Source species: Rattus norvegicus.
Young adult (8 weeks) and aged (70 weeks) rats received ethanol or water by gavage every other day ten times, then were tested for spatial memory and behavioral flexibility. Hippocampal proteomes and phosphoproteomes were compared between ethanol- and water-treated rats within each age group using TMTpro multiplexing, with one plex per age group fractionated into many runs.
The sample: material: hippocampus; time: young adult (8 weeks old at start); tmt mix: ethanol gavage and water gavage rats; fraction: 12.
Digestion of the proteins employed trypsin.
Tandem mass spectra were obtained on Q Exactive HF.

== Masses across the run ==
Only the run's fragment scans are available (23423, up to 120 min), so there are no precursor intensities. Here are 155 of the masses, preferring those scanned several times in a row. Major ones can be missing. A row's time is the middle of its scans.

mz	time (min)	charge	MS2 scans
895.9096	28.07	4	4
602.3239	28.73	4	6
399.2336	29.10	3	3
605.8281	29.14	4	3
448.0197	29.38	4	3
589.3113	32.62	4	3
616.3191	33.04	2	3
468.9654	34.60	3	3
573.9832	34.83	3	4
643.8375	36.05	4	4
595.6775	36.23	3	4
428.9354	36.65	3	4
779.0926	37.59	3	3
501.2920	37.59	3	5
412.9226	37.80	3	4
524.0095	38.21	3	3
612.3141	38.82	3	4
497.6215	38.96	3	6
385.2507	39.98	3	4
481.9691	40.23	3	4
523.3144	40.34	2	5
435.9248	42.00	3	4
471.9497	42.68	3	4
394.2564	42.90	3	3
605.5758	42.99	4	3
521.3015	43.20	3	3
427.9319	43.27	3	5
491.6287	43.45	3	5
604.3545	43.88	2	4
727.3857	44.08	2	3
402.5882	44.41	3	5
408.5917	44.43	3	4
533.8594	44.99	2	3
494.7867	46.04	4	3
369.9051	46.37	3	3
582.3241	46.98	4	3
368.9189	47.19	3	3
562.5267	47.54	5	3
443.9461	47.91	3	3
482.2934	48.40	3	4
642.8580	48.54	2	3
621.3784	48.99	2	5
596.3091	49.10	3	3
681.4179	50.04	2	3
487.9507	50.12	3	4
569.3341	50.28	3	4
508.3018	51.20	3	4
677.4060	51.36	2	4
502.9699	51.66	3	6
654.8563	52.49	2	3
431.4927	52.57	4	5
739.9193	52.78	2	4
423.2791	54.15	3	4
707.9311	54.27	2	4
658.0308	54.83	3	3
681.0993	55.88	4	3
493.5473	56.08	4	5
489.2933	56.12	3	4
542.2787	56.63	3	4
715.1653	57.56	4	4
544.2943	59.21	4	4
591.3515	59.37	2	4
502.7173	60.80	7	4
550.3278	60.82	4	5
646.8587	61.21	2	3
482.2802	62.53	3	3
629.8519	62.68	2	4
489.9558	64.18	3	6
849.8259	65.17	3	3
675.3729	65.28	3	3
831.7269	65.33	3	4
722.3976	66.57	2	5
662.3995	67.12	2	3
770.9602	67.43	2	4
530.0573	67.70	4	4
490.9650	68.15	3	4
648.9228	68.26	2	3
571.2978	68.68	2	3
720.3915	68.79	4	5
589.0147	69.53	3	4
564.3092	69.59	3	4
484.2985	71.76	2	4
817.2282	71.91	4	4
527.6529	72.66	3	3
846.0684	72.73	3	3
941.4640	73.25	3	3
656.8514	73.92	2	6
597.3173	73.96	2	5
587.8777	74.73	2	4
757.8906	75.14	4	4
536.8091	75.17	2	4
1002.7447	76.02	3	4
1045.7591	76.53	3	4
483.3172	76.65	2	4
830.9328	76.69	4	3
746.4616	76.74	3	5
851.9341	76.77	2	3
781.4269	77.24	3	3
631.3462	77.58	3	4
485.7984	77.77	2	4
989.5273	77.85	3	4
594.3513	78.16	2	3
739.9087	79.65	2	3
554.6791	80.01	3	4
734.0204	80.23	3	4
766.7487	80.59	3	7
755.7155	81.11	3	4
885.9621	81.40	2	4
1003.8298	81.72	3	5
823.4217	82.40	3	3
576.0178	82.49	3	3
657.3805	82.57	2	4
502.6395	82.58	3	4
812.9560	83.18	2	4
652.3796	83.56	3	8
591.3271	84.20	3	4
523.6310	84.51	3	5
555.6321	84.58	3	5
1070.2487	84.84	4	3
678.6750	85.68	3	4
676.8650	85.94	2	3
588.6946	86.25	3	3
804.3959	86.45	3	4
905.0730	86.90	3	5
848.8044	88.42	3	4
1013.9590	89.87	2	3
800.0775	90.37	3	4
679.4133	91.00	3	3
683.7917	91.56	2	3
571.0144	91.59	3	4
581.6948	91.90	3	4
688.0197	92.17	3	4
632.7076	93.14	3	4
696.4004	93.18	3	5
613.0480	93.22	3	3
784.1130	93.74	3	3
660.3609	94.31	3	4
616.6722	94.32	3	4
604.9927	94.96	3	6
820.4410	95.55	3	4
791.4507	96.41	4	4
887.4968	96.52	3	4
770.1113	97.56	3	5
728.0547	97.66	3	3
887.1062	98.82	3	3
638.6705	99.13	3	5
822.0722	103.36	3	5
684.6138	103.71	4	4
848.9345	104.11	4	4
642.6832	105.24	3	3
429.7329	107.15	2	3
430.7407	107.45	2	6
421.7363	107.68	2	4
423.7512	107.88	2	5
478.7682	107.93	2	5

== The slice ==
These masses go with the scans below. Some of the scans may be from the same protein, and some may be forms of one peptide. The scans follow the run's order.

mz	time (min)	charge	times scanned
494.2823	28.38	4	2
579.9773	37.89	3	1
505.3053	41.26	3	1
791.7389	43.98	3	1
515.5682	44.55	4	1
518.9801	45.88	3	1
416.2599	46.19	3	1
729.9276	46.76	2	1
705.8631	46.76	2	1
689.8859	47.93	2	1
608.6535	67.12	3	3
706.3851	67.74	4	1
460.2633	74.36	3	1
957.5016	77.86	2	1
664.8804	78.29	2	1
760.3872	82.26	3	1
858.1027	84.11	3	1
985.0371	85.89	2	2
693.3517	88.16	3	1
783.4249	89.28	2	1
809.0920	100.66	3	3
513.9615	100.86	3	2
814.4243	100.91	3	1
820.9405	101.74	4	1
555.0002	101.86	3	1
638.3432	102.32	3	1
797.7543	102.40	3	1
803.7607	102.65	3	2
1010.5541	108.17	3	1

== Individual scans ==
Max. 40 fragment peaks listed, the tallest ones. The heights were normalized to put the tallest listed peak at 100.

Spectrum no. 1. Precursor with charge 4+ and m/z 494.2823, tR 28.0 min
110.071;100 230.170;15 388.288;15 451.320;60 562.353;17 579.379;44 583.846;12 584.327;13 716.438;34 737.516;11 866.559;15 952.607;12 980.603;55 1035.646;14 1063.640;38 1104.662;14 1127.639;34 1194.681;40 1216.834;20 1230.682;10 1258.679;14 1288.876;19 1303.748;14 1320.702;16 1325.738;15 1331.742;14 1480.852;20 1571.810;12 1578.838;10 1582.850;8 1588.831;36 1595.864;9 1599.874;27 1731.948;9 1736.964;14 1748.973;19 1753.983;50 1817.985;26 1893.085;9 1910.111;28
Possible peptides:
- [TMTpro]-K[TMTpro]ENM[Oxidation]MHQK[TMTpro] (strong, 85%)
- [TMTpro]-K[TMTpro]ENMM[Oxidation]HQK[TMTpro] (very weak, 15%)
Source protein: NADH-ubiquinone oxidoreductase chain 4 (Mt-nd4, P05508)
Peak labels (best match): 110.07 is imm H | 451.32 is y1 | 562.35 is y2-17 | 579.38 is y2 | 716.44 is y3 | 737.52 is b1 | 866.56 is b2 | 952.61 is a3 | 980.60 is b3 | 1063.64 is b4-64 | 1127.64 is b4 | 1194.68 is b5-64 | 1230.68 is a5 | 1258.68 is b5 | 1331.74 is b6-64

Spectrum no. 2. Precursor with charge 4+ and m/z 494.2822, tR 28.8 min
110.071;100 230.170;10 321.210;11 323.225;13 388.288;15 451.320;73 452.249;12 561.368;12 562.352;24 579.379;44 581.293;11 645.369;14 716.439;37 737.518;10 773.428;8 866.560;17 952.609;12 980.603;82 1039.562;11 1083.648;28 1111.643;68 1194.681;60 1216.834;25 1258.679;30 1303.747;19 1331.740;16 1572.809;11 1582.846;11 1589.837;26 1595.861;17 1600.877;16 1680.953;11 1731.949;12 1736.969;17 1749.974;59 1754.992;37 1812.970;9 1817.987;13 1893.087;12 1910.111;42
Same precursor as scan 1. A modification may sit on another residue here, which would move the fragments between the two sites. Shared peaks include that scan's b1, b2, b3, b5, y1, y2 and y3.
Possible peptides:
- [TMTpro]-K[TMTpro]ENMM[Oxidation]HQK[TMTpro] (strong, 90%)
- [TMTpro]-K[TMTpro]ENM[Oxidation]MHQK[TMTpro] (very weak, 5%)
Source protein: NADH-ubiquinone oxidoreductase chain 4 (Mt-nd4, P05508)
Peak labels (best match): 110.07 is imm H | 451.32 is y1 | 561.37 is y2-18 | 562.35 is y2-17 | 579.38 is y2 | 716.44 is y3 | 737.52 is b1 | 866.56 is b2 | 952.61 is a3 | 980.60 is b3 | 1083.65 is a4 | 1111.64 is b4 | 1194.68 is b5-64 | 1258.68 is b5 | 1331.74 is b6-64

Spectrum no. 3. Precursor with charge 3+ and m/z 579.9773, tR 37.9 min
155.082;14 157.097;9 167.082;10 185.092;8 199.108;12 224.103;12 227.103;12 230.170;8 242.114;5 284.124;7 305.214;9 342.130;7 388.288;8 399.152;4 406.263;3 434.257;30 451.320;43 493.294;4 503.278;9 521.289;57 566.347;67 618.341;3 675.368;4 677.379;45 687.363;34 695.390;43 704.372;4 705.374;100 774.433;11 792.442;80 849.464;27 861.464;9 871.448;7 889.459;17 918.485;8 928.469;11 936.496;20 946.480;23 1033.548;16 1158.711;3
Possible peptides:
- [TMTpro]-ESPSPSGPEDK[TMTpro] (very strong, 99%)
Source protein: MAP7 domain-containing protein 1 (Map7d1, A0A8I5ZM56)
Peak labels: 155.08 is internal-GP | 157.10 is internal-SP-28 | 167.08 is internal-SP-18 | 185.09 is internal-SP | 199.11 is internal-PE-28 | 224.10 is internal-PSG-18 | 227.10 is internal-PE | 242.11 is internal-PSG | 284.12 is internal-GPE | 305.21 is tag ion | 342.13 is internal-PED | 399.15 is internal-GPED | 406.26 is a1 | 434.26 is b1 | 451.32 is y1 | 493.29 is a2 | 503.28 is b2-18 | 521.29 is b2 | 566.35 is y2 | 618.34 is b3 | 677.38 is y3-18 | 687.36 is b4-18 | 695.39 is y3 | 705.37 is b4 | 774.43 is y4-18 | 792.44 is y4 | 849.46 is y5 | 861.46 is a6 | 871.45 is b6-18 | 889.46 is b6 | 918.49 is y6-18 | 928.47 is b7-18 | 936.50 is y6 | 946.48 is b7 | 1033.55 is y7

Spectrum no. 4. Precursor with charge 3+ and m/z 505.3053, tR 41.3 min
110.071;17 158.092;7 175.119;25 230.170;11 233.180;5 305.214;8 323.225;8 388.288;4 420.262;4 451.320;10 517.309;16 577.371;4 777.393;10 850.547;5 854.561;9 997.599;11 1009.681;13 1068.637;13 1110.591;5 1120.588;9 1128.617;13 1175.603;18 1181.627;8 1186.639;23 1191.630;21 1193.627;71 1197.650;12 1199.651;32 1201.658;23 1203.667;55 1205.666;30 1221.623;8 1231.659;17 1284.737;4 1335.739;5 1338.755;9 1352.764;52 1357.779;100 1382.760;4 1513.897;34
Possible peptides:
- [TMTpro]-K[TMTpro]MEALSAR (strong, 90%)
Source protein: Calmodulin-regulated spectrin-associated protein 1 (Camsap1, D3Z8E6)
Peak labels: 158.09 is y1-17 | 175.12 is y1 | 305.21 is tag ion | 517.31 is y5 | 777.39 is y7 | 850.55 is b2-18 | 997.60 is b3 | 1068.64 is b4 | 1513.90 is parent

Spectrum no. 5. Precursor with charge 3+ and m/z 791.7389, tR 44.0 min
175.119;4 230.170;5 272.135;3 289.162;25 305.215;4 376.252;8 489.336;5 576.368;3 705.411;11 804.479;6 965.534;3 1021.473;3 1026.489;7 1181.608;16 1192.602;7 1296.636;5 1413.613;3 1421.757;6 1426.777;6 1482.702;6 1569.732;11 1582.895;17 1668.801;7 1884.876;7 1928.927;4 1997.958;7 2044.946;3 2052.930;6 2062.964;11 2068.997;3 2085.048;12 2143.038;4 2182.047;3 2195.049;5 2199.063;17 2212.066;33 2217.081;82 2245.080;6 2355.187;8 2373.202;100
Possible peptides:
- [TMTpro]-ALSEVSGEDSEEK[TMTpro]DNR (very strong, 99%)
Source protein: Volume-regulated anion channel subunit LRRC8C (Lrrc8c, Q498T9)
Peak labels: 175.12 is y1 | 272.14 is y2-17 | 289.16 is y2 | 305.22 is tag ion | 376.25 is b1 | 489.34 is b2 | 576.37 is b3 | 705.41 is b4 | 804.48 is b5 | 965.53 is y5 | 1181.61 is y7 | 1192.60 is b9 | 1296.64 is y8 | 1482.70 is y10 | 1569.73 is y11 | 1668.80 is y12 | 1884.88 is y14 | 1997.96 is y15 | 2085.05 is b14 | 2182.05 is b15-17 | 2373.20 is parent

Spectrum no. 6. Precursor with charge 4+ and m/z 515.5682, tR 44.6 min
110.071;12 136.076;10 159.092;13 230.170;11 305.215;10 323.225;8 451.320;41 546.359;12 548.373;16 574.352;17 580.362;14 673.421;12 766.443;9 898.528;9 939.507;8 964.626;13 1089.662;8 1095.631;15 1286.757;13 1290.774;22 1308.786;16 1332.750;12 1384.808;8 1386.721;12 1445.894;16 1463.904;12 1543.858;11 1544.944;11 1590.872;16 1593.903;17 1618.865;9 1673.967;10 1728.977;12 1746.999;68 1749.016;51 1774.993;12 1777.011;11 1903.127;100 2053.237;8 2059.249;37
Possible peptides:
- [TMTpro]-ENK[TMTpro]DFIRPK[TMTpro] (strong, 90%)
Source protein: Serine/threonine-protein kinase DCLK1 (Dclk1, A0A8I5ZWQ8)
Peak labels: 305.22 is tag ion | 451.32 is y1 | 548.37 is y2 | 964.63 is y5 | 1095.63 is b4 | 2059.25 is parent

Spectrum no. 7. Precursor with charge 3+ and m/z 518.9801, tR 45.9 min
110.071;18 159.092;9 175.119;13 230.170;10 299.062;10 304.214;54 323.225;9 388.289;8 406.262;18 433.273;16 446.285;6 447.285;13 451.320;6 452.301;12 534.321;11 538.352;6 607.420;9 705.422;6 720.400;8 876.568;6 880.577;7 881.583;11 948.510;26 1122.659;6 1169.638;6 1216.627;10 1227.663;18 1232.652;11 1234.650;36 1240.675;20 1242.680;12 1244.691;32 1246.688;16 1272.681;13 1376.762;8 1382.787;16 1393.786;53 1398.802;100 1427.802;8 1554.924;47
Possible peptides:
- [TMTpro]-QTWIDK[TMTpro]R (very strong, 99%)
Source protein: Gamma-aminobutyric acid receptor subunit alpha-4 (Gabra4, P28471)
Peak labels: 159.09 is imm W | 175.12 is y1 | 304.21 is y2^2 | 433.27 is b1 | 534.32 is b2 | 607.42 is y2 | 705.42 is y3-17 | 720.40 is b3 | 948.51 is b5 | 1122.66 is y6 | 1554.92 is parent

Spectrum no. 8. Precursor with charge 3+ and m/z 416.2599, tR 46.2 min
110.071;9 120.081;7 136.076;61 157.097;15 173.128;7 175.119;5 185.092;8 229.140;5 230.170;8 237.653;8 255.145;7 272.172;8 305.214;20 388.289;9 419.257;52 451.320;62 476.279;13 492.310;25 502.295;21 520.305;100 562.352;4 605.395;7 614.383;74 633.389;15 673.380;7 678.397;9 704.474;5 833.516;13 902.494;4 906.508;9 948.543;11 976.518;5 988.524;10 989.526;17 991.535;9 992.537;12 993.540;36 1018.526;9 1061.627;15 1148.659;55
Possible peptides: unassigned

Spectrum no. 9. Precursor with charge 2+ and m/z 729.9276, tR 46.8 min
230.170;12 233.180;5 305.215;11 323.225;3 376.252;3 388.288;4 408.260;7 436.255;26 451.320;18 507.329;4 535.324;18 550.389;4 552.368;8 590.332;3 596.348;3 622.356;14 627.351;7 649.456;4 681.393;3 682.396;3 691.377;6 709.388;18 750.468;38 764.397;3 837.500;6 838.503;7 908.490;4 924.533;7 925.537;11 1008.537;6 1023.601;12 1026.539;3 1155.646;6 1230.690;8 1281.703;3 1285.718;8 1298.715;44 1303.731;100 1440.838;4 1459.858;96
Possible peptides:
- [TMTpro]-MVSSPTTK[TMTpro] (very strong, 99%)
Source protein: G-rich sequence factor 1 (Grsf1, A0A8I6G4I5)
Peak labels: 305.22 is tag ion | 408.26 is a1 | 436.26 is b1 | 451.32 is y1 | 507.33 is a2 | 535.32 is b2 | 552.37 is y2 | 622.36 is b3 | 681.39 is a4 | 691.38 is b4-18 | 709.39 is b4 | 750.47 is y4 | 837.50 is y5 | 924.53 is y6 | 1008.54 is b7 | 1023.60 is y7

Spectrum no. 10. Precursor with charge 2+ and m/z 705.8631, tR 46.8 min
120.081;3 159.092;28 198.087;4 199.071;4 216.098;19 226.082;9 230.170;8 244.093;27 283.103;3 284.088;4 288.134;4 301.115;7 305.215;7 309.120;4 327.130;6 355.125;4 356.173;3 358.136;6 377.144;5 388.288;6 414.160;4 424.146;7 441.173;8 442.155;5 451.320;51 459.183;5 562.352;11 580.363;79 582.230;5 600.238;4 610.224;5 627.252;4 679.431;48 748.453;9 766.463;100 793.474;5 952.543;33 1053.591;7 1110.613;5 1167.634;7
Possible peptides:
- NEGGTWSVEK[TMTpro] (very strong, 99%)
Source protein: Methanethiol oxidase (Selenbp1, Q8VIF7)
Peak labels: 159.09 is imm W | 216.10 is a2 | 226.08 is b2-18 | 244.09 is b2 | 283.10 is b3-18 | 284.09 is b3-17 | 288.13 is internal-TW | 301.12 is b3 | 305.22 is tag ion | 358.14 is b4 | 441.17 is b5-18 | 442.16 is b5-17 | 451.32 is y1 | 459.18 is b5 | 562.35 is y2-18 | 580.36 is y2 | 627.25 is b6-18 | 679.43 is y3 | 748.45 is y4-18 | 766.46 is y4 | 952.54 is y5 | 1053.59 is y6 | 1110.61 is y7 | 1167.63 is y8

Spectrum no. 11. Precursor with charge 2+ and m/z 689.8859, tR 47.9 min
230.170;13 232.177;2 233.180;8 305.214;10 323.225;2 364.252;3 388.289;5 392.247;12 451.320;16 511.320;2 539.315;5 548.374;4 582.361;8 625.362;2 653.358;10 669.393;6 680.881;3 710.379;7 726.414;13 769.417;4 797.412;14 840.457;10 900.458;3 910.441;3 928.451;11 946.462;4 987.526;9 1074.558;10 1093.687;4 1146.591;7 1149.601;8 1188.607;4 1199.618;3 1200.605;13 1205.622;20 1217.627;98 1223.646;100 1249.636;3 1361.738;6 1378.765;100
Possible peptides:
- [TMTpro]-SFNGSMK[TMTpro] (very strong, 99%)
Source protein: Ribosyldihydronicotinamide dehydrogenase [quinone] (Nqo2, Q6AY80)
Peak labels: 305.21 is tag ion | 364.25 is a1 | 392.25 is b1 | 451.32 is y1 | 511.32 is a2 | 539.32 is b2 | 582.36 is y2 | 625.36 is a3 | 653.36 is b3 | 669.39 is y3 | 680.88 is parent-18^2 | 710.38 is b4 | 726.41 is y4 | 769.42 is a5 | 797.41 is b5 | 840.46 is y5 | 900.46 is a6 | 910.44 is b6-18 | 928.45 is b6 | 987.53 is y6 | 1378.77 is parent

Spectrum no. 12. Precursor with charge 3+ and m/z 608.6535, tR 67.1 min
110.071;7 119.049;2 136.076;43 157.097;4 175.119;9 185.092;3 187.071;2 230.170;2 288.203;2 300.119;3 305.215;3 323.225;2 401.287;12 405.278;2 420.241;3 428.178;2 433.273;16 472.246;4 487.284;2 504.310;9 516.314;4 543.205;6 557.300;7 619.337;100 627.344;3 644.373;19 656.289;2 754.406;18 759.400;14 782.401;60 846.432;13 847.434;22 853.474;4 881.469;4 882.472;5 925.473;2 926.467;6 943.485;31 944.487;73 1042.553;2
Possible peptides:
- [TMTpro]-QADYVPSDQDLLR (very strong, 99%)
Source protein: Guanine nucleotide-binding protein G(s) subunit alpha isoforms short (Gnas, P63095)
Peak labels: 136.08 is imm Y | 157.10 is internal-PS-28 | 175.12 is y1 | 185.09 is internal-PS | 187.07 is internal-AD | 288.20 is y2 | 300.12 is internal-PSD | 305.22 is tag ion | 401.29 is y3 | 405.28 is a1 | 428.18 is internal-PSDQ | 433.27 is b1 | 472.25 is y8^2 | 487.28 is b2-17 | 504.31 is b2 | 516.31 is y4 | 543.21 is internal-PSDQD | 619.34 is b3 | 627.34 is y5-17 | 644.37 is y5 | 656.29 is internal-PSDQDL | 754.41 is a4 | 759.40 is y6 | 782.40 is b4 | 846.43 is y7 | 853.47 is a5 | 881.47 is b5 | 925.47 is y8-18 | 943.49 is y8 | 1042.55 is y9

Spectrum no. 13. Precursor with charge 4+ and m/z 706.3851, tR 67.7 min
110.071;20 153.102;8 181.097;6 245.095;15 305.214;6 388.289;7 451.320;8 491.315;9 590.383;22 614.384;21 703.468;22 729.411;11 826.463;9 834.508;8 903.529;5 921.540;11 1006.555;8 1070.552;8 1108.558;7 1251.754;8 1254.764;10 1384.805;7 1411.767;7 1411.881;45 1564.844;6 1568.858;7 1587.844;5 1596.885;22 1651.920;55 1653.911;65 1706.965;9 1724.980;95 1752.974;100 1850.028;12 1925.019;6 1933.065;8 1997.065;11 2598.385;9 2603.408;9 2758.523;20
Possible peptides:
- [TMTpro]-SVVLMSHLGRPDGVPM[Oxidation]PDK[TMTpro]Y (strong, 90%)
- [TMTpro]-SVVLMSHLGRPDGVP[Oxidation]MPDK[TMTpro]Y (very weak, 5%)
Source protein: Phosphoglycerate kinase 1 (Pgk1, P16617)
Peak labels (best match): 110.07 is imm H | 245.10 is internal-PM[Oxidation] | 305.21 is tag ion | 491.32 is b2 | 590.38 is b3 | 614.38 is y2 | 703.47 is b4 | 729.41 is y3 | 826.46 is y4 | 834.51 is b5 | 903.53 is b6-18 | 921.54 is b6 | 1006.56 is y6-64 | 1070.55 is y6 | 1108.56 is y17-17^2 | 1384.81 is b10 | 1411.77 is parent^2 | 1587.84 is y12-64 | 1596.89 is b12 | 1653.91 is b13 | 1724.98 is a14 | 1752.97 is b14 | 1850.03 is b15 | 1925.02 is y15-64 | 1933.07 is b16-64 | 1997.07 is b16

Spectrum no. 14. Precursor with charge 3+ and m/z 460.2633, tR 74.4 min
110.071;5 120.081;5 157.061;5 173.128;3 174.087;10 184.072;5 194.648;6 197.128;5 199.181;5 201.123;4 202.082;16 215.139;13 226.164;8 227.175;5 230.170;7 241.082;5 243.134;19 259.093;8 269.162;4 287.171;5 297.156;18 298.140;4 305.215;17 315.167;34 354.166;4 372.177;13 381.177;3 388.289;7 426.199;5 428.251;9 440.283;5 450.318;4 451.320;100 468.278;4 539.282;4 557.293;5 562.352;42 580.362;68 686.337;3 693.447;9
Possible peptides:
- NSILEELEK[TMTpro] (very strong, 99%)
Source protein: Calmodulin-regulated spectrin-associated protein 1 (Camsap1, D3Z8E6)
Peak labels: 173.13 is internal-SI-28 | 174.09 is a2 | 184.07 is b2-18 | 199.18 is internal-IL-28 | 201.12 is internal-SI | 202.08 is b2 | 215.14 is internal-LE-28 | 226.16 is y1^2 | 227.18 is internal-IL | 241.08 is internal-EE-18 | 243.13 is internal-LE | 259.09 is internal-EE | 287.17 is a3 | 297.16 is b3-18 | 298.14 is b3-17 | 305.22 is tag ion | 315.17 is b3 | 354.17 is internal-LEE-18 | 372.18 is internal-LEE | 428.25 is b4 | 451.32 is y1 | 539.28 is b5-18 | 557.29 is b5 | 562.35 is y2-18 | 580.36 is y2 | 686.34 is b6 | 693.45 is y3

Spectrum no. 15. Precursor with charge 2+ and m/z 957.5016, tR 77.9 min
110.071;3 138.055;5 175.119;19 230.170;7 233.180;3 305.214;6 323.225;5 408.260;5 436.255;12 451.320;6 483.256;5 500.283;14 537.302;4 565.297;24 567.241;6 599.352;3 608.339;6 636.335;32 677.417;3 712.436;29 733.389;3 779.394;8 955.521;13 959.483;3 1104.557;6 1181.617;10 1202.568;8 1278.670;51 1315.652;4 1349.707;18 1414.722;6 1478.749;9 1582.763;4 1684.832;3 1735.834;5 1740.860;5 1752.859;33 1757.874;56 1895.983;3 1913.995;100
Possible peptides:
- [TMTpro]-MEAPPEGADLVPLDR (very strong, 99%)
Source protein: Calmodulin-regulated spectrin-associated protein 1 (Camsap1, D3Z8E6)
Peak labels: 175.12 is y1 | 305.21 is tag ion | 408.26 is a1 | 436.26 is b1 | 483.26 is y4-17 | 500.28 is y4 | 537.30 is a2 | 565.30 is b2 | 567.24 is internal-PPEGAD | 599.35 is y5 | 608.34 is a3 | 636.34 is b3 | 712.44 is y6 | 733.39 is b4 | 955.52 is y9 | 959.48 is b6 | 1181.62 is y11 | 1202.57 is b9 | 1278.67 is y12 | 1315.65 is b10 | 1349.71 is y13 | 1414.72 is b11 | 1478.75 is y14 | 1914.00 is parent

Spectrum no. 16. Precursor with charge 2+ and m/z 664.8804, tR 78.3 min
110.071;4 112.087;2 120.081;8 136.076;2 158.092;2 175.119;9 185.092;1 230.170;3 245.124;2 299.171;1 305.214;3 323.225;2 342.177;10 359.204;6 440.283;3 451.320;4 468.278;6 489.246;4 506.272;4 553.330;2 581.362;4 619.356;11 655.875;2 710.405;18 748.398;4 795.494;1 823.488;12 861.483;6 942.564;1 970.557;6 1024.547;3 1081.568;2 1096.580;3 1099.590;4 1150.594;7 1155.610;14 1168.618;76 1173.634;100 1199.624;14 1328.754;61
Possible peptides:
- [TMTpro]-YIEIFPSR (very strong, 99%)
Source protein: G-rich sequence factor 1 (Grsf1, A0A8I6G4I5)
Peak labels: 112.09 is imm R-17 | 120.08 is imm F | 136.08 is imm Y | 158.09 is y1-17 | 175.12 is y1 | 245.12 is y2-17 | 305.21 is tag ion | 342.18 is y3-17 | 359.20 is y3 | 440.28 is a1 | 468.28 is b1 | 489.25 is y4-17 | 506.27 is y4 | 581.36 is b2 | 619.36 is y5 | 655.88 is parent-18^2 | 710.41 is b3 | 748.40 is y6 | 795.49 is a4 | 823.49 is b4 | 861.48 is y7 | 942.56 is a5 | 970.56 is b5 | 1328.75 is parent

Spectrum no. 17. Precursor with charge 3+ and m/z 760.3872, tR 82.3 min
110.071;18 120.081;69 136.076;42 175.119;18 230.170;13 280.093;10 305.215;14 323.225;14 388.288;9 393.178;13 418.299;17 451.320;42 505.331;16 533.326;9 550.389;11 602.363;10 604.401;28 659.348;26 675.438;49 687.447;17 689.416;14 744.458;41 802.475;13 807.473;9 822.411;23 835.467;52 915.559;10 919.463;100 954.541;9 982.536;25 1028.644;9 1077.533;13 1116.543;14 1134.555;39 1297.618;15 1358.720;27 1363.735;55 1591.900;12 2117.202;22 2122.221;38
Possible peptides:
- [TMTpro]-LSVAC[Carbamidomethyl]FYGGTPYGGQIER (very strong, 99%)
Source protein: Nucleolar RNA helicase 2 (Ddx21, Q3B8Q1)
Peak labels: 120.08 is imm F | 136.08 is imm Y | 175.12 is y1 | 305.22 is tag ion | 418.30 is b1 | 505.33 is b2 | 604.40 is b3 | 659.35 is y6 | 675.44 is b4 | 807.47 is a5 | 822.41 is y7 | 835.47 is b5 | 919.46 is y8 | 954.54 is a6 | 982.54 is b6 | 1077.53 is y10 | 1116.54 is y11-18 | 1134.56 is y11 | 1297.62 is y12

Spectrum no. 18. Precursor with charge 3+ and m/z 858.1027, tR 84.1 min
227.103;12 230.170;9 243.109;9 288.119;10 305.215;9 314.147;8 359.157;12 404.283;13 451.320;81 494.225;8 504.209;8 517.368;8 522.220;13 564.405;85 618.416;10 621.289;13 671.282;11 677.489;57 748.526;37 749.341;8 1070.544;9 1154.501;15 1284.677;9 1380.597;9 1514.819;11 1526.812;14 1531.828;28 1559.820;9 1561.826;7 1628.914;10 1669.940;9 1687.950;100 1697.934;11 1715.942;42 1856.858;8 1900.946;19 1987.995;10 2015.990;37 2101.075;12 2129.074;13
Possible peptides:
- TGEAYVQFEEPEMANQALLK[TMTpro] (very strong, 99%)
Source protein: G-rich sequence factor 1 (Grsf1, A0A8I6G4I5)
Peak labels: 227.10 is internal-EP | 243.11 is internal-NQ | 288.12 is b3 | 305.22 is tag ion | 314.15 is internal-ANQ | 359.16 is b4 | 451.32 is y1 | 494.23 is a5 | 504.21 is b5-18 | 522.22 is b5 | 564.41 is y2 | 621.29 is b6 | 671.28 is internal-PEMANQ | 677.49 is y3 | 748.53 is y4 | 749.34 is b7 | 1154.50 is b10 | 1380.60 is b12

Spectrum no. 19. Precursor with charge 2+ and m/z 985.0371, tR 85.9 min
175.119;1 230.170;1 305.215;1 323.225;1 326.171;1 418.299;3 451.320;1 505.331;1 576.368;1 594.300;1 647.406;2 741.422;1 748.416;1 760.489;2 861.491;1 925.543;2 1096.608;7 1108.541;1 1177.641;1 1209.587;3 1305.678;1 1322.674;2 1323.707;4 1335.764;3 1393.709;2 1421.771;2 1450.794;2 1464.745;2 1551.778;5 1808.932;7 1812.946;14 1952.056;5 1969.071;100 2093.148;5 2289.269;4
Possible peptides:
- [TMTpro]-LSAAITALNSESNFAR (strong, 90%)
Source protein: Citrate synthase, mitochondrial (Cs, Q8VHF5)
Peak labels: 175.12 is y1 | 305.22 is tag ion | 418.30 is b1 | 505.33 is b2 | 576.37 is b3 | 594.30 is y5 | 647.41 is b4 | 760.49 is b5 | 1108.54 is y10 | 1209.59 is y11 | 1322.67 is y12 | 1393.71 is y13 | 1464.75 is y14 | 1551.78 is y15 | 1969.07 is parent

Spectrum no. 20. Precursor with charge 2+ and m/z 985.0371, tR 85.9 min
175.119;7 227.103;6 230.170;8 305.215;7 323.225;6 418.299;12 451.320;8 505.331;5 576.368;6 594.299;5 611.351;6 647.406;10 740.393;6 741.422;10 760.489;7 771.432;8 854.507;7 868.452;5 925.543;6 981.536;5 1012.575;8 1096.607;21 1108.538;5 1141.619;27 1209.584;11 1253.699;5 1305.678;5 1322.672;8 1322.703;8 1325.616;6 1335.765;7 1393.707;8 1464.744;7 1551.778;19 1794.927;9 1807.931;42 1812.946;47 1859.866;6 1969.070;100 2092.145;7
Same precursor as scan 19 and at about the same time. Shared peaks include scan 19's y1, y5, y10, y11, y12, y13, y14 and y15.
Possible peptides:
- [TMTpro]-LSAAITALNSESNFAR (very strong, 99%)
Source protein: Citrate synthase, mitochondrial (Cs, Q8VHF5)
Peak labels: 175.12 is y1 | 305.22 is tag ion | 418.30 is b1 | 505.33 is b2 | 576.37 is b3 | 594.30 is y5 | 647.41 is b4 | 760.49 is b5 | 1108.54 is y10 | 1209.58 is y11 | 1322.67 is y12 | 1393.71 is y13 | 1464.74 is y14 | 1551.78 is y15 | 1969.07 is parent

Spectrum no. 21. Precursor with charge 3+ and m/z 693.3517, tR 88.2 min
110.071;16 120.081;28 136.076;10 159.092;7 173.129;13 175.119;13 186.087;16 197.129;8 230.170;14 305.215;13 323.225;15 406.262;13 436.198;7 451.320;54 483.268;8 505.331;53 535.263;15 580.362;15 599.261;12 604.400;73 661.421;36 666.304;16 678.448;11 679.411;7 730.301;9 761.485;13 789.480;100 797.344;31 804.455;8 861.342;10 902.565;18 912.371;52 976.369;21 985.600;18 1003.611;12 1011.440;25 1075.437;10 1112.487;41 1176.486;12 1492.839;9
Possible peptides:
- [TMTpro]-TVVGQITVDMMYGGM[Oxidation]R (very strong, 99%)
Source protein: Citrate synthase, mitochondrial (Cs, Q8VHF5)
Peak labels: 136.08 is imm Y | 175.12 is y1 | 186.09 is internal-GQ | 305.22 is tag ion | 406.26 is b1 | 436.20 is y4 | 505.33 is b2 | 535.26 is y5-64 | 599.26 is y5 | 604.40 is b3 | 661.42 is b4 | 666.30 is y6-64 | 730.30 is y6 | 761.49 is a5 | 789.48 is b5 | 797.34 is y7-64 | 861.34 is y7 | 902.57 is b6 | 912.37 is y8-64 | 976.37 is y8 | 985.60 is b7-18 | 1003.61 is b7 | 1011.44 is y9-64 | 1075.44 is y9 | 1112.49 is y10-64 | 1176.49 is y10

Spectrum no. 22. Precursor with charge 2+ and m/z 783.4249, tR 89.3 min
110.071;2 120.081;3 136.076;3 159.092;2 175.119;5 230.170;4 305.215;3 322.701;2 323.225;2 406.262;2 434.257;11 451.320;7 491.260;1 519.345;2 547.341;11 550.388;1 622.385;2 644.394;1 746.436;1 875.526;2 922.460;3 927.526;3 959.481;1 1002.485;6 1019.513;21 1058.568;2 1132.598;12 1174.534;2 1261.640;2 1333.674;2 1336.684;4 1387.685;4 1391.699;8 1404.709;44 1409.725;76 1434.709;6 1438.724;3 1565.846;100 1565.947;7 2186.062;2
Possible peptides:
- [TMTpro]-ELPPWMYGLR (very strong, 99%)
Source protein: Volume-regulated anion channel subunit LRRC8C (Lrrc8c, Q498T9)
Peak labels: 136.08 is imm Y | 159.09 is imm W | 175.12 is y1 | 305.22 is tag ion | 406.26 is a1 | 434.26 is b1 | 491.26 is y4-17 | 519.35 is a2 | 547.34 is b2 | 644.39 is b3 | 922.46 is y7 | 927.53 is b5 | 1002.49 is y8-17 | 1019.51 is y8 | 1058.57 is b6 | 1132.60 is y9 | 1565.85 is parent

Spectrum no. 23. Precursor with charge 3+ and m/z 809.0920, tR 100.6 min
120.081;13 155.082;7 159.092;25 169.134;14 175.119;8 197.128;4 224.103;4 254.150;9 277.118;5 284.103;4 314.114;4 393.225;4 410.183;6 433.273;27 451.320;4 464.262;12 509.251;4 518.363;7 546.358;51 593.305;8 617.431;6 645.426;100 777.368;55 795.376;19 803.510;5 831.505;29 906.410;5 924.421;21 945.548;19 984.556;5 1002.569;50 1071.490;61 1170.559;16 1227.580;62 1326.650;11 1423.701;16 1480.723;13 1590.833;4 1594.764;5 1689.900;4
Possible peptides:
- [TMTpro]-QIVWNGPVGVFEW[Oxidation]EAFAR (strong, 90%)
Source protein: Phosphoglycerate kinase 1 (Pgk1, P16617)
Peak labels: 120.08 is imm F | 155.08 is internal-GP | 159.09 is imm W | 169.13 is internal-PV-28 | 175.12 is y1 | 197.13 is internal-PV | 254.15 is internal-GPV | 277.12 is internal-FE | 393.23 is y3 | 433.27 is b1 | 464.26 is y4 | 518.36 is a2 | 546.36 is b2 | 593.31 is y5 | 617.43 is a3 | 645.43 is b3 | 777.37 is y6-18 | 795.38 is y6 | 803.51 is a4 | 831.51 is b4 | 906.41 is y7-18 | 924.42 is y7 | 945.55 is b5 | 984.56 is b6-18 | 1002.57 is b6 | 1071.49 is y8 | 1170.56 is y9 | 1227.58 is y10 | 1326.65 is y11 | 1423.70 is y12 | 1480.72 is y13 | 1594.76 is y14

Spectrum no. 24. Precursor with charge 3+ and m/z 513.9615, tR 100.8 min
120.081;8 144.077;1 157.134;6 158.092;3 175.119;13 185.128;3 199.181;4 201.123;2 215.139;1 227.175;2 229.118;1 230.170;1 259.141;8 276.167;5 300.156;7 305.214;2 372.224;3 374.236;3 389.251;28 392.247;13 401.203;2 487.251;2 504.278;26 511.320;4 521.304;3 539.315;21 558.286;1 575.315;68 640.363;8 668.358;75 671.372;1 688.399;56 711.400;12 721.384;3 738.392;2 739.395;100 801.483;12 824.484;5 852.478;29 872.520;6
Possible peptides:
- [TMTpro]-SFEALLADLTR (very strong, 99%)
Source protein: Serine/threonine-protein kinase DCLK1 (Dclk1, A0A8I5ZWQ8)
Peak labels: 120.08 is imm F | 157.13 is internal-AL-28 | 158.09 is y1-17 | 175.12 is y1 | 185.13 is internal-AL | 199.18 is internal-LL-28 | 201.12 is internal-DL-28 | 215.14 is internal-LT | 227.18 is internal-LL | 229.12 is internal-DL | 259.14 is y2-17 | 276.17 is y2 | 300.16 is internal-LAD | 305.21 is tag ion | 372.22 is y3-17 | 389.25 is y3 | 392.25 is b1 | 401.20 is internal-ADLT | 487.25 is y4-17 | 504.28 is y4 | 511.32 is a2 | 521.30 is b2-18 | 539.32 is b2 | 558.29 is y5-17 | 575.32 is y5 | 640.36 is a3 | 668.36 is b3 | 671.37 is y6-17 | 688.40 is y6 | 711.40 is a4 | 721.38 is b4-18 | 739.40 is b4 | 801.48 is y7 | 824.48 is a5 | 852.48 is b5 | 872.52 is y8

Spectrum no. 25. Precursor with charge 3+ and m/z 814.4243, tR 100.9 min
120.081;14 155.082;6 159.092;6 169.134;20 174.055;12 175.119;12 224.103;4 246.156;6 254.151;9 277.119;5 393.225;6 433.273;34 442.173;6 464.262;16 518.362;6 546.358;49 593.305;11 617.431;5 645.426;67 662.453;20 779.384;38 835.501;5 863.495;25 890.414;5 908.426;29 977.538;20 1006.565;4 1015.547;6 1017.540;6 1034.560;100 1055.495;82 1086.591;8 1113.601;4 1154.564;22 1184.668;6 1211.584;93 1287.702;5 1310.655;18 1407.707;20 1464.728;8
Compared with scan 23, the neutral mass is about 16.00 Da heavier. The peaks in common include scan 23's b1, b2, b3, y1, y3, y4 and y5.
Possible peptides:
- [TMTpro]-QIVW[Dioxidation]NGPVGVFEWEAFAR (strong, 90%)
Source protein: Phosphoglycerate kinase 1 (Pgk1, P16617)
Peak labels: 120.08 is imm F | 155.08 is internal-GP | 159.09 is imm W | 175.12 is y1 | 246.16 is y2 | 254.15 is internal-GPV | 277.12 is internal-FE | 393.23 is y3 | 433.27 is b1 | 464.26 is y4 | 518.36 is a2 | 546.36 is b2 | 593.31 is y5 | 617.43 is a3 | 645.43 is b3 | 779.38 is y6 | 835.50 is a4 | 863.50 is b4 | 890.41 is y7-18 | 908.43 is y7 | 977.54 is b5 | 1006.57 is a6 | 1017.54 is b6-17 | 1034.56 is b6 | 1055.50 is y8 | 1113.60 is b7-18 | 1154.56 is y9 | 1211.58 is y10 | 1287.70 is b9 | 1310.66 is y11 | 1407.71 is y12 | 1464.73 is y13

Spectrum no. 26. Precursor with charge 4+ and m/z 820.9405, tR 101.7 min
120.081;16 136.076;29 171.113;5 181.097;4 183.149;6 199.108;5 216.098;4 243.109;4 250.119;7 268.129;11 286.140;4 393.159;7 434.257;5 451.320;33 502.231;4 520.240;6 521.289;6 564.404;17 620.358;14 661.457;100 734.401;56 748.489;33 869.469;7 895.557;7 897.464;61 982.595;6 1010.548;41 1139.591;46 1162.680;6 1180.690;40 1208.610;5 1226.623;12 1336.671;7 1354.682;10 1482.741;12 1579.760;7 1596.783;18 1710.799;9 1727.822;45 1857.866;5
Possible peptides:
- [TMTpro]-ESVNYLESQQNMFLIPTSFSPLK[TMTpro] (very strong, 99%)
Source protein: Nipsnap homolog 3A (C. elegans) (Nipsnap3b, A0A8I6G695)
Peak labels: 120.08 is imm F | 136.08 is imm Y | 171.11 is internal-PT-28 | 181.10 is internal-PT-18 | 199.11 is internal-PT | 216.10 is internal-SQ | 243.11 is internal-QN | 268.13 is internal-PTS-18 | 286.14 is internal-PTS | 393.16 is internal-NMF | 434.26 is b1 | 451.32 is y1 | 520.24 is internal-NYLE | 521.29 is b2 | 564.40 is y2 | 620.36 is b3 | 661.46 is y3 | 734.40 is b4 | 748.49 is y4 | 869.47 is a5 | 895.56 is y5 | 897.46 is b5 | 982.60 is y6 | 1010.55 is b6 | 1139.59 is b7 | 1162.68 is y8-18 | 1180.69 is y8 | 1208.61 is b8-18 | 1226.62 is b8 | 1336.67 is b9-18 | 1354.68 is b9 | 1482.74 is b10 | 1579.76 is b11-17 | 1596.78 is b11 | 1710.80 is b12-17 | 1727.82 is b12 | 1857.87 is b13-17

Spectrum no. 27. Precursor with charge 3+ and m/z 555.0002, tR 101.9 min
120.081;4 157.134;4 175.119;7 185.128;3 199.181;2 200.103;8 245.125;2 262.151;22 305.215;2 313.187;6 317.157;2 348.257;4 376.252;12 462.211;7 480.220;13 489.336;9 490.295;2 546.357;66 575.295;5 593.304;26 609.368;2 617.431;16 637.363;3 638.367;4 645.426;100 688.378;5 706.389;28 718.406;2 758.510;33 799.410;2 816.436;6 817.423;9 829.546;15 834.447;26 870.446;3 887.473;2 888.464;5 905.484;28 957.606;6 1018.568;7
Possible peptides:
- [TMTpro]-ALGVLAQLIW[Dioxidation]SR (strong, 90%)
Source protein: Citrate synthase, mitochondrial (Cs, Q8VHF5)
Peak labels: 157.13 is internal-LA-28 | 175.12 is y1 | 185.13 is internal-LA | 200.10 is internal-AQ | 245.13 is y2-17 | 262.15 is y2 | 305.22 is tag ion | 313.19 is internal-LAQ | 348.26 is a1 | 376.25 is b1 | 462.21 is y3-18 | 480.22 is y3 | 489.34 is b2 | 546.36 is b3 | 575.30 is y4-18 | 593.30 is y4 | 617.43 is a4 | 645.43 is b4 | 688.38 is y5-18 | 706.39 is y5 | 758.51 is b5 | 816.44 is y6-18 | 817.42 is y6-17 | 829.55 is b6 | 834.45 is y6 | 887.47 is y7-18 | 888.46 is y7-17 | 905.48 is y7 | 957.61 is b7 | 1018.57 is y8

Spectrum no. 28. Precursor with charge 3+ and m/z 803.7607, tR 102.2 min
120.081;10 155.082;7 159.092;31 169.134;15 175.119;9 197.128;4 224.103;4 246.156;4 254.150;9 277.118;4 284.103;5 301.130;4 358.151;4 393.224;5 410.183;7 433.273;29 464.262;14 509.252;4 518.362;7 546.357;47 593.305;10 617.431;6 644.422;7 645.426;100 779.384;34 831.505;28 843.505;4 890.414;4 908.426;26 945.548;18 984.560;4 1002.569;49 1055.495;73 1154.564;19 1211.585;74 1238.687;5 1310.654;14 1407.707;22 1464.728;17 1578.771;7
Compared with scan 23, the neutral mass is about 15.99 Da lighter. The peaks in common include scan 23's b3, b4, b5, b6, y1, y3, y4 and y5. Moved by the same mass: that scan's y6 to 779.38, y7 to 908.43, y8 to 1055.50, y9 to 1154.56, y10 to 1211.59.
Possible peptides:
- [TMTpro]-QIVWNGPVGVFEWEAFAR (very strong, 99%)
Source protein: Phosphoglycerate kinase 1 (Pgk1, P16617)
Peak labels: 120.08 is imm F | 155.08 is internal-GP | 159.09 is imm W | 169.13 is internal-PV-28 | 175.12 is y1 | 197.13 is internal-PV | 246.16 is y2 | 254.15 is internal-GPV | 277.12 is internal-FE | 301.13 is internal-WN | 358.15 is internal-WNG | 393.22 is y3 | 433.27 is b1 | 464.26 is y4 | 518.36 is a2 | 546.36 is b2 | 593.31 is y5 | 617.43 is a3 | 645.43 is b3 | 779.38 is y6 | 831.51 is b4 | 890.41 is y7-18 | 908.43 is y7 | 945.55 is b5 | 984.56 is b6-18 | 1002.57 is b6 | 1055.50 is y8 | 1154.56 is y9 | 1211.59 is y10 | 1238.69 is b9-17 | 1310.65 is y11 | 1407.71 is y12 | 1464.73 is y13 | 1578.77 is y14

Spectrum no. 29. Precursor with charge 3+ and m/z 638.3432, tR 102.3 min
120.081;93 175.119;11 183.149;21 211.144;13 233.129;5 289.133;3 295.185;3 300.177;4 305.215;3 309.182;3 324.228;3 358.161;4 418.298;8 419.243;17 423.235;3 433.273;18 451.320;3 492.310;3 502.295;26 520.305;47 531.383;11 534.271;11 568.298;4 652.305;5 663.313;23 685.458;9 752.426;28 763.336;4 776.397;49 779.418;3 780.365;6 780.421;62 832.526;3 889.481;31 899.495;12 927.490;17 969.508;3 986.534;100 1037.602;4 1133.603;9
Possible peptides:
- [TMTpro]-QSPYFPLLEDLMR (very strong, 99%)
Source protein: Calmodulin-regulated spectrin-associated protein 1 (Camsap1, D3Z8E6)
Peak labels: 120.08 is imm F | 175.12 is y1 | 183.15 is internal-PL-28 | 211.14 is internal-PL | 289.13 is y2-17 | 305.22 is tag ion | 324.23 is internal-PLL | 358.16 is internal-LED | 419.24 is y3 | 433.27 is b1 | 492.31 is a2 | 502.30 is b2-18 | 520.31 is b2 | 534.27 is y4 | 568.30 is internal-PLLED | 663.31 is y5 | 752.43 is a4 | 776.40 is y6 | 780.42 is b4 | 889.48 is y7 | 899.50 is a5 | 927.49 is b5 | 969.51 is y8-17 | 986.53 is y8 | 1133.60 is y9

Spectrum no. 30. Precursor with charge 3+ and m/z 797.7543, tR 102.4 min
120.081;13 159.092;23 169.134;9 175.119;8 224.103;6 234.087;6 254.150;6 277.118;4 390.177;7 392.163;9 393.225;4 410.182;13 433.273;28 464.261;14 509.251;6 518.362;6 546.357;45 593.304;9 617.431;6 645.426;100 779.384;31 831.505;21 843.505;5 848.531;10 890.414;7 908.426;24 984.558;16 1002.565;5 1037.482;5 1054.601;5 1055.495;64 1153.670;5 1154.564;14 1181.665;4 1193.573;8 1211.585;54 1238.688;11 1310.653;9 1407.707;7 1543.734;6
Possible peptides: unknown

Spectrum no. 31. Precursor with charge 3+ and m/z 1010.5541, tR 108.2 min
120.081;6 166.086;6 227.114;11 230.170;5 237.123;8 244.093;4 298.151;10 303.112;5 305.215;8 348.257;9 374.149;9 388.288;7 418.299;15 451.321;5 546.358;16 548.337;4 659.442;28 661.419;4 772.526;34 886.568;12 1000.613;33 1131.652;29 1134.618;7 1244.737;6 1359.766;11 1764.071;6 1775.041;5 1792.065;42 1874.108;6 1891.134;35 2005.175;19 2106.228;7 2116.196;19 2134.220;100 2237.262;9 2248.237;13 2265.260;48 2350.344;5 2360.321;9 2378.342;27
Possible peptides:
- [TMTpro]-IQLINNMLDK[TMTpro]VNEMIIGGGMAF (very strong, 99%)
Source protein: Phosphoglycerate kinase 1 (Pgk1, P16617)
Peak labels: 120.08 is imm F | 166.09 is y1 | 237.12 is y2 | 244.09 is internal-NE | 303.11 is internal-GGGM | 305.22 is tag ion | 418.30 is b1 | 546.36 is b2 | 548.34 is internal-DK[TMTpro] | 659.44 is b3 | 661.42 is internal-LDK[TMTpro] | 772.53 is b4 | 886.57 is b5 | 1000.61 is b6 | 1131.65 is b7 | 1244.74 is b8 | 1359.77 is b9 | 1764.07 is a10 | 1775.04 is b10-17 | 1792.07 is b10 | 1874.11 is b11-17 | 1891.13 is b11 | 2005.18 is b12 | 2106.23 is a13 | 2116.20 is b13-18 | 2134.22 is b13 | 2237.26 is a14 | 2248.24 is b14-17 | 2265.26 is b14 | 2350.34 is a15 | 2360.32 is b15-18 | 2378.34 is b15

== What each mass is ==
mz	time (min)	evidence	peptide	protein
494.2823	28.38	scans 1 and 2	[TMTpro]-K[TMTpro]ENMM[Oxidation]HQK[TMTpro] (site uncertain)	Mt-nd4
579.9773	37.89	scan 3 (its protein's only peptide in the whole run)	[TMTpro]-ESPSPSGPEDK[TMTpro]	Map7d1 (rests on one peptide)
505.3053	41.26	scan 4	[TMTpro]-K[TMTpro]MEALSAR	Camsap1
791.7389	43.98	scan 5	[TMTpro]-ALSEVSGEDSEEK[TMTpro]DNR	Lrrc8c
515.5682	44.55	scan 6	[TMTpro]-ENK[TMTpro]DFIRPK[TMTpro]	Dclk1
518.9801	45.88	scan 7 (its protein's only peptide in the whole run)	[TMTpro]-QTWIDK[TMTpro]R	Gabra4 (rests on one peptide)
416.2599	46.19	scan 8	unknown	-
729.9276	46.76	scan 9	[TMTpro]-MVSSPTTK[TMTpro]	Grsf1
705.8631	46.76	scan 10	NEGGTWSVEK[TMTpro]	Selenbp1
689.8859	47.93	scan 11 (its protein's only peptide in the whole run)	[TMTpro]-SFNGSMK[TMTpro]	Nqo2 (rests on one peptide)
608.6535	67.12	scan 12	[TMTpro]-QADYVPSDQDLLR	Gnas
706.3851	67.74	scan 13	[TMTpro]-SVVLMSHLGRPDGVPM[Oxidation]PDK[TMTpro]Y (site uncertain)	Pgk1
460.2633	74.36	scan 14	NSILEELEK[TMTpro]	Camsap1
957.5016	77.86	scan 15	[TMTpro]-MEAPPEGADLVPLDR	Camsap1
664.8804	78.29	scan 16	[TMTpro]-YIEIFPSR	Grsf1
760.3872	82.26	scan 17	[TMTpro]-LSVAC[Carbamidomethyl]FYGGTPYGGQIER	Ddx21
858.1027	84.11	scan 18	TGEAYVQFEEPEMANQALLK[TMTpro]	Grsf1
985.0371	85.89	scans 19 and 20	[TMTpro]-LSAAITALNSESNFAR	Cs
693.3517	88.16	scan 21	[TMTpro]-TVVGQITVDMMYGGM[Oxidation]R	Cs
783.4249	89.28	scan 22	[TMTpro]-ELPPWMYGLR	Lrrc8c
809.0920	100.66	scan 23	[TMTpro]-QIVWNGPVGVFEW[Oxidation]EAFAR	Pgk1
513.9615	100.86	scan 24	[TMTpro]-SFEALLADLTR	Dclk1
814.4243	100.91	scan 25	[TMTpro]-QIVW[Dioxidation]NGPVGVFEWEAFAR	Pgk1
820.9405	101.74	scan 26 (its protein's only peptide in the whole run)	[TMTpro]-ESVNYLESQQNMFLIPTSFSPLK[TMTpro]	Nipsnap3b (rests on one peptide)
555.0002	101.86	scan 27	[TMTpro]-ALGVLAQLIW[Dioxidation]SR	Cs
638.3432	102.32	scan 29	[TMTpro]-QSPYFPLLEDLMR	Camsap1
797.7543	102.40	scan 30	unknown	-
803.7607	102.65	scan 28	[TMTpro]-QIVWNGPVGVFEWEAFAR	Pgk1
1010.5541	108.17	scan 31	[TMTpro]-IQLINNMLDK[TMTpro]VNEMIIGGGMAF	Pgk1

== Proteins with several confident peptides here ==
- Scans 4, 14, 15 and 29: 4 peptides of Calmodulin-regulated spectrin-associated protein 1 (Camsap1, D3Z8E6). These scans cover residues 16-30, 253-265, 915-922 and 1500-1508 of its 1604 residues.
- Scans 5 and 22: 2 peptides of Volume-regulated anion channel subunit LRRC8C (Lrrc8c, Q498T9). These scans cover residues 174-189 and 505-514 of its 803 residues.
- Scans 6 and 24: 2 peptides of Serine/threonine-protein kinase DCLK1 (Dclk1, A0A8I5ZWQ8). These scans cover residues 83-93 and 178-186 of its 756 residues.
- Scans 9, 16 and 18: 3 peptides of G-rich sequence factor 1 (Grsf1, A0A8I6G4I5). These scans cover residues 435-454, 463-470 and 486-493 of its 625 residues.
- Scans 13, 23, 25, 28 and 31: 3 peptides of Phosphoglycerate kinase 1 (Pgk1, P16617). These scans cover residues 57-76, 221-242 and 333-350 of its 417 residues.
- Scans 19, 20, 21 and 27: 3 peptides of Citrate synthase, mitochondrial (Cs, Q8VHF5). These scans cover residues 58-73, 168-183 and 429-440 of its 466 residues.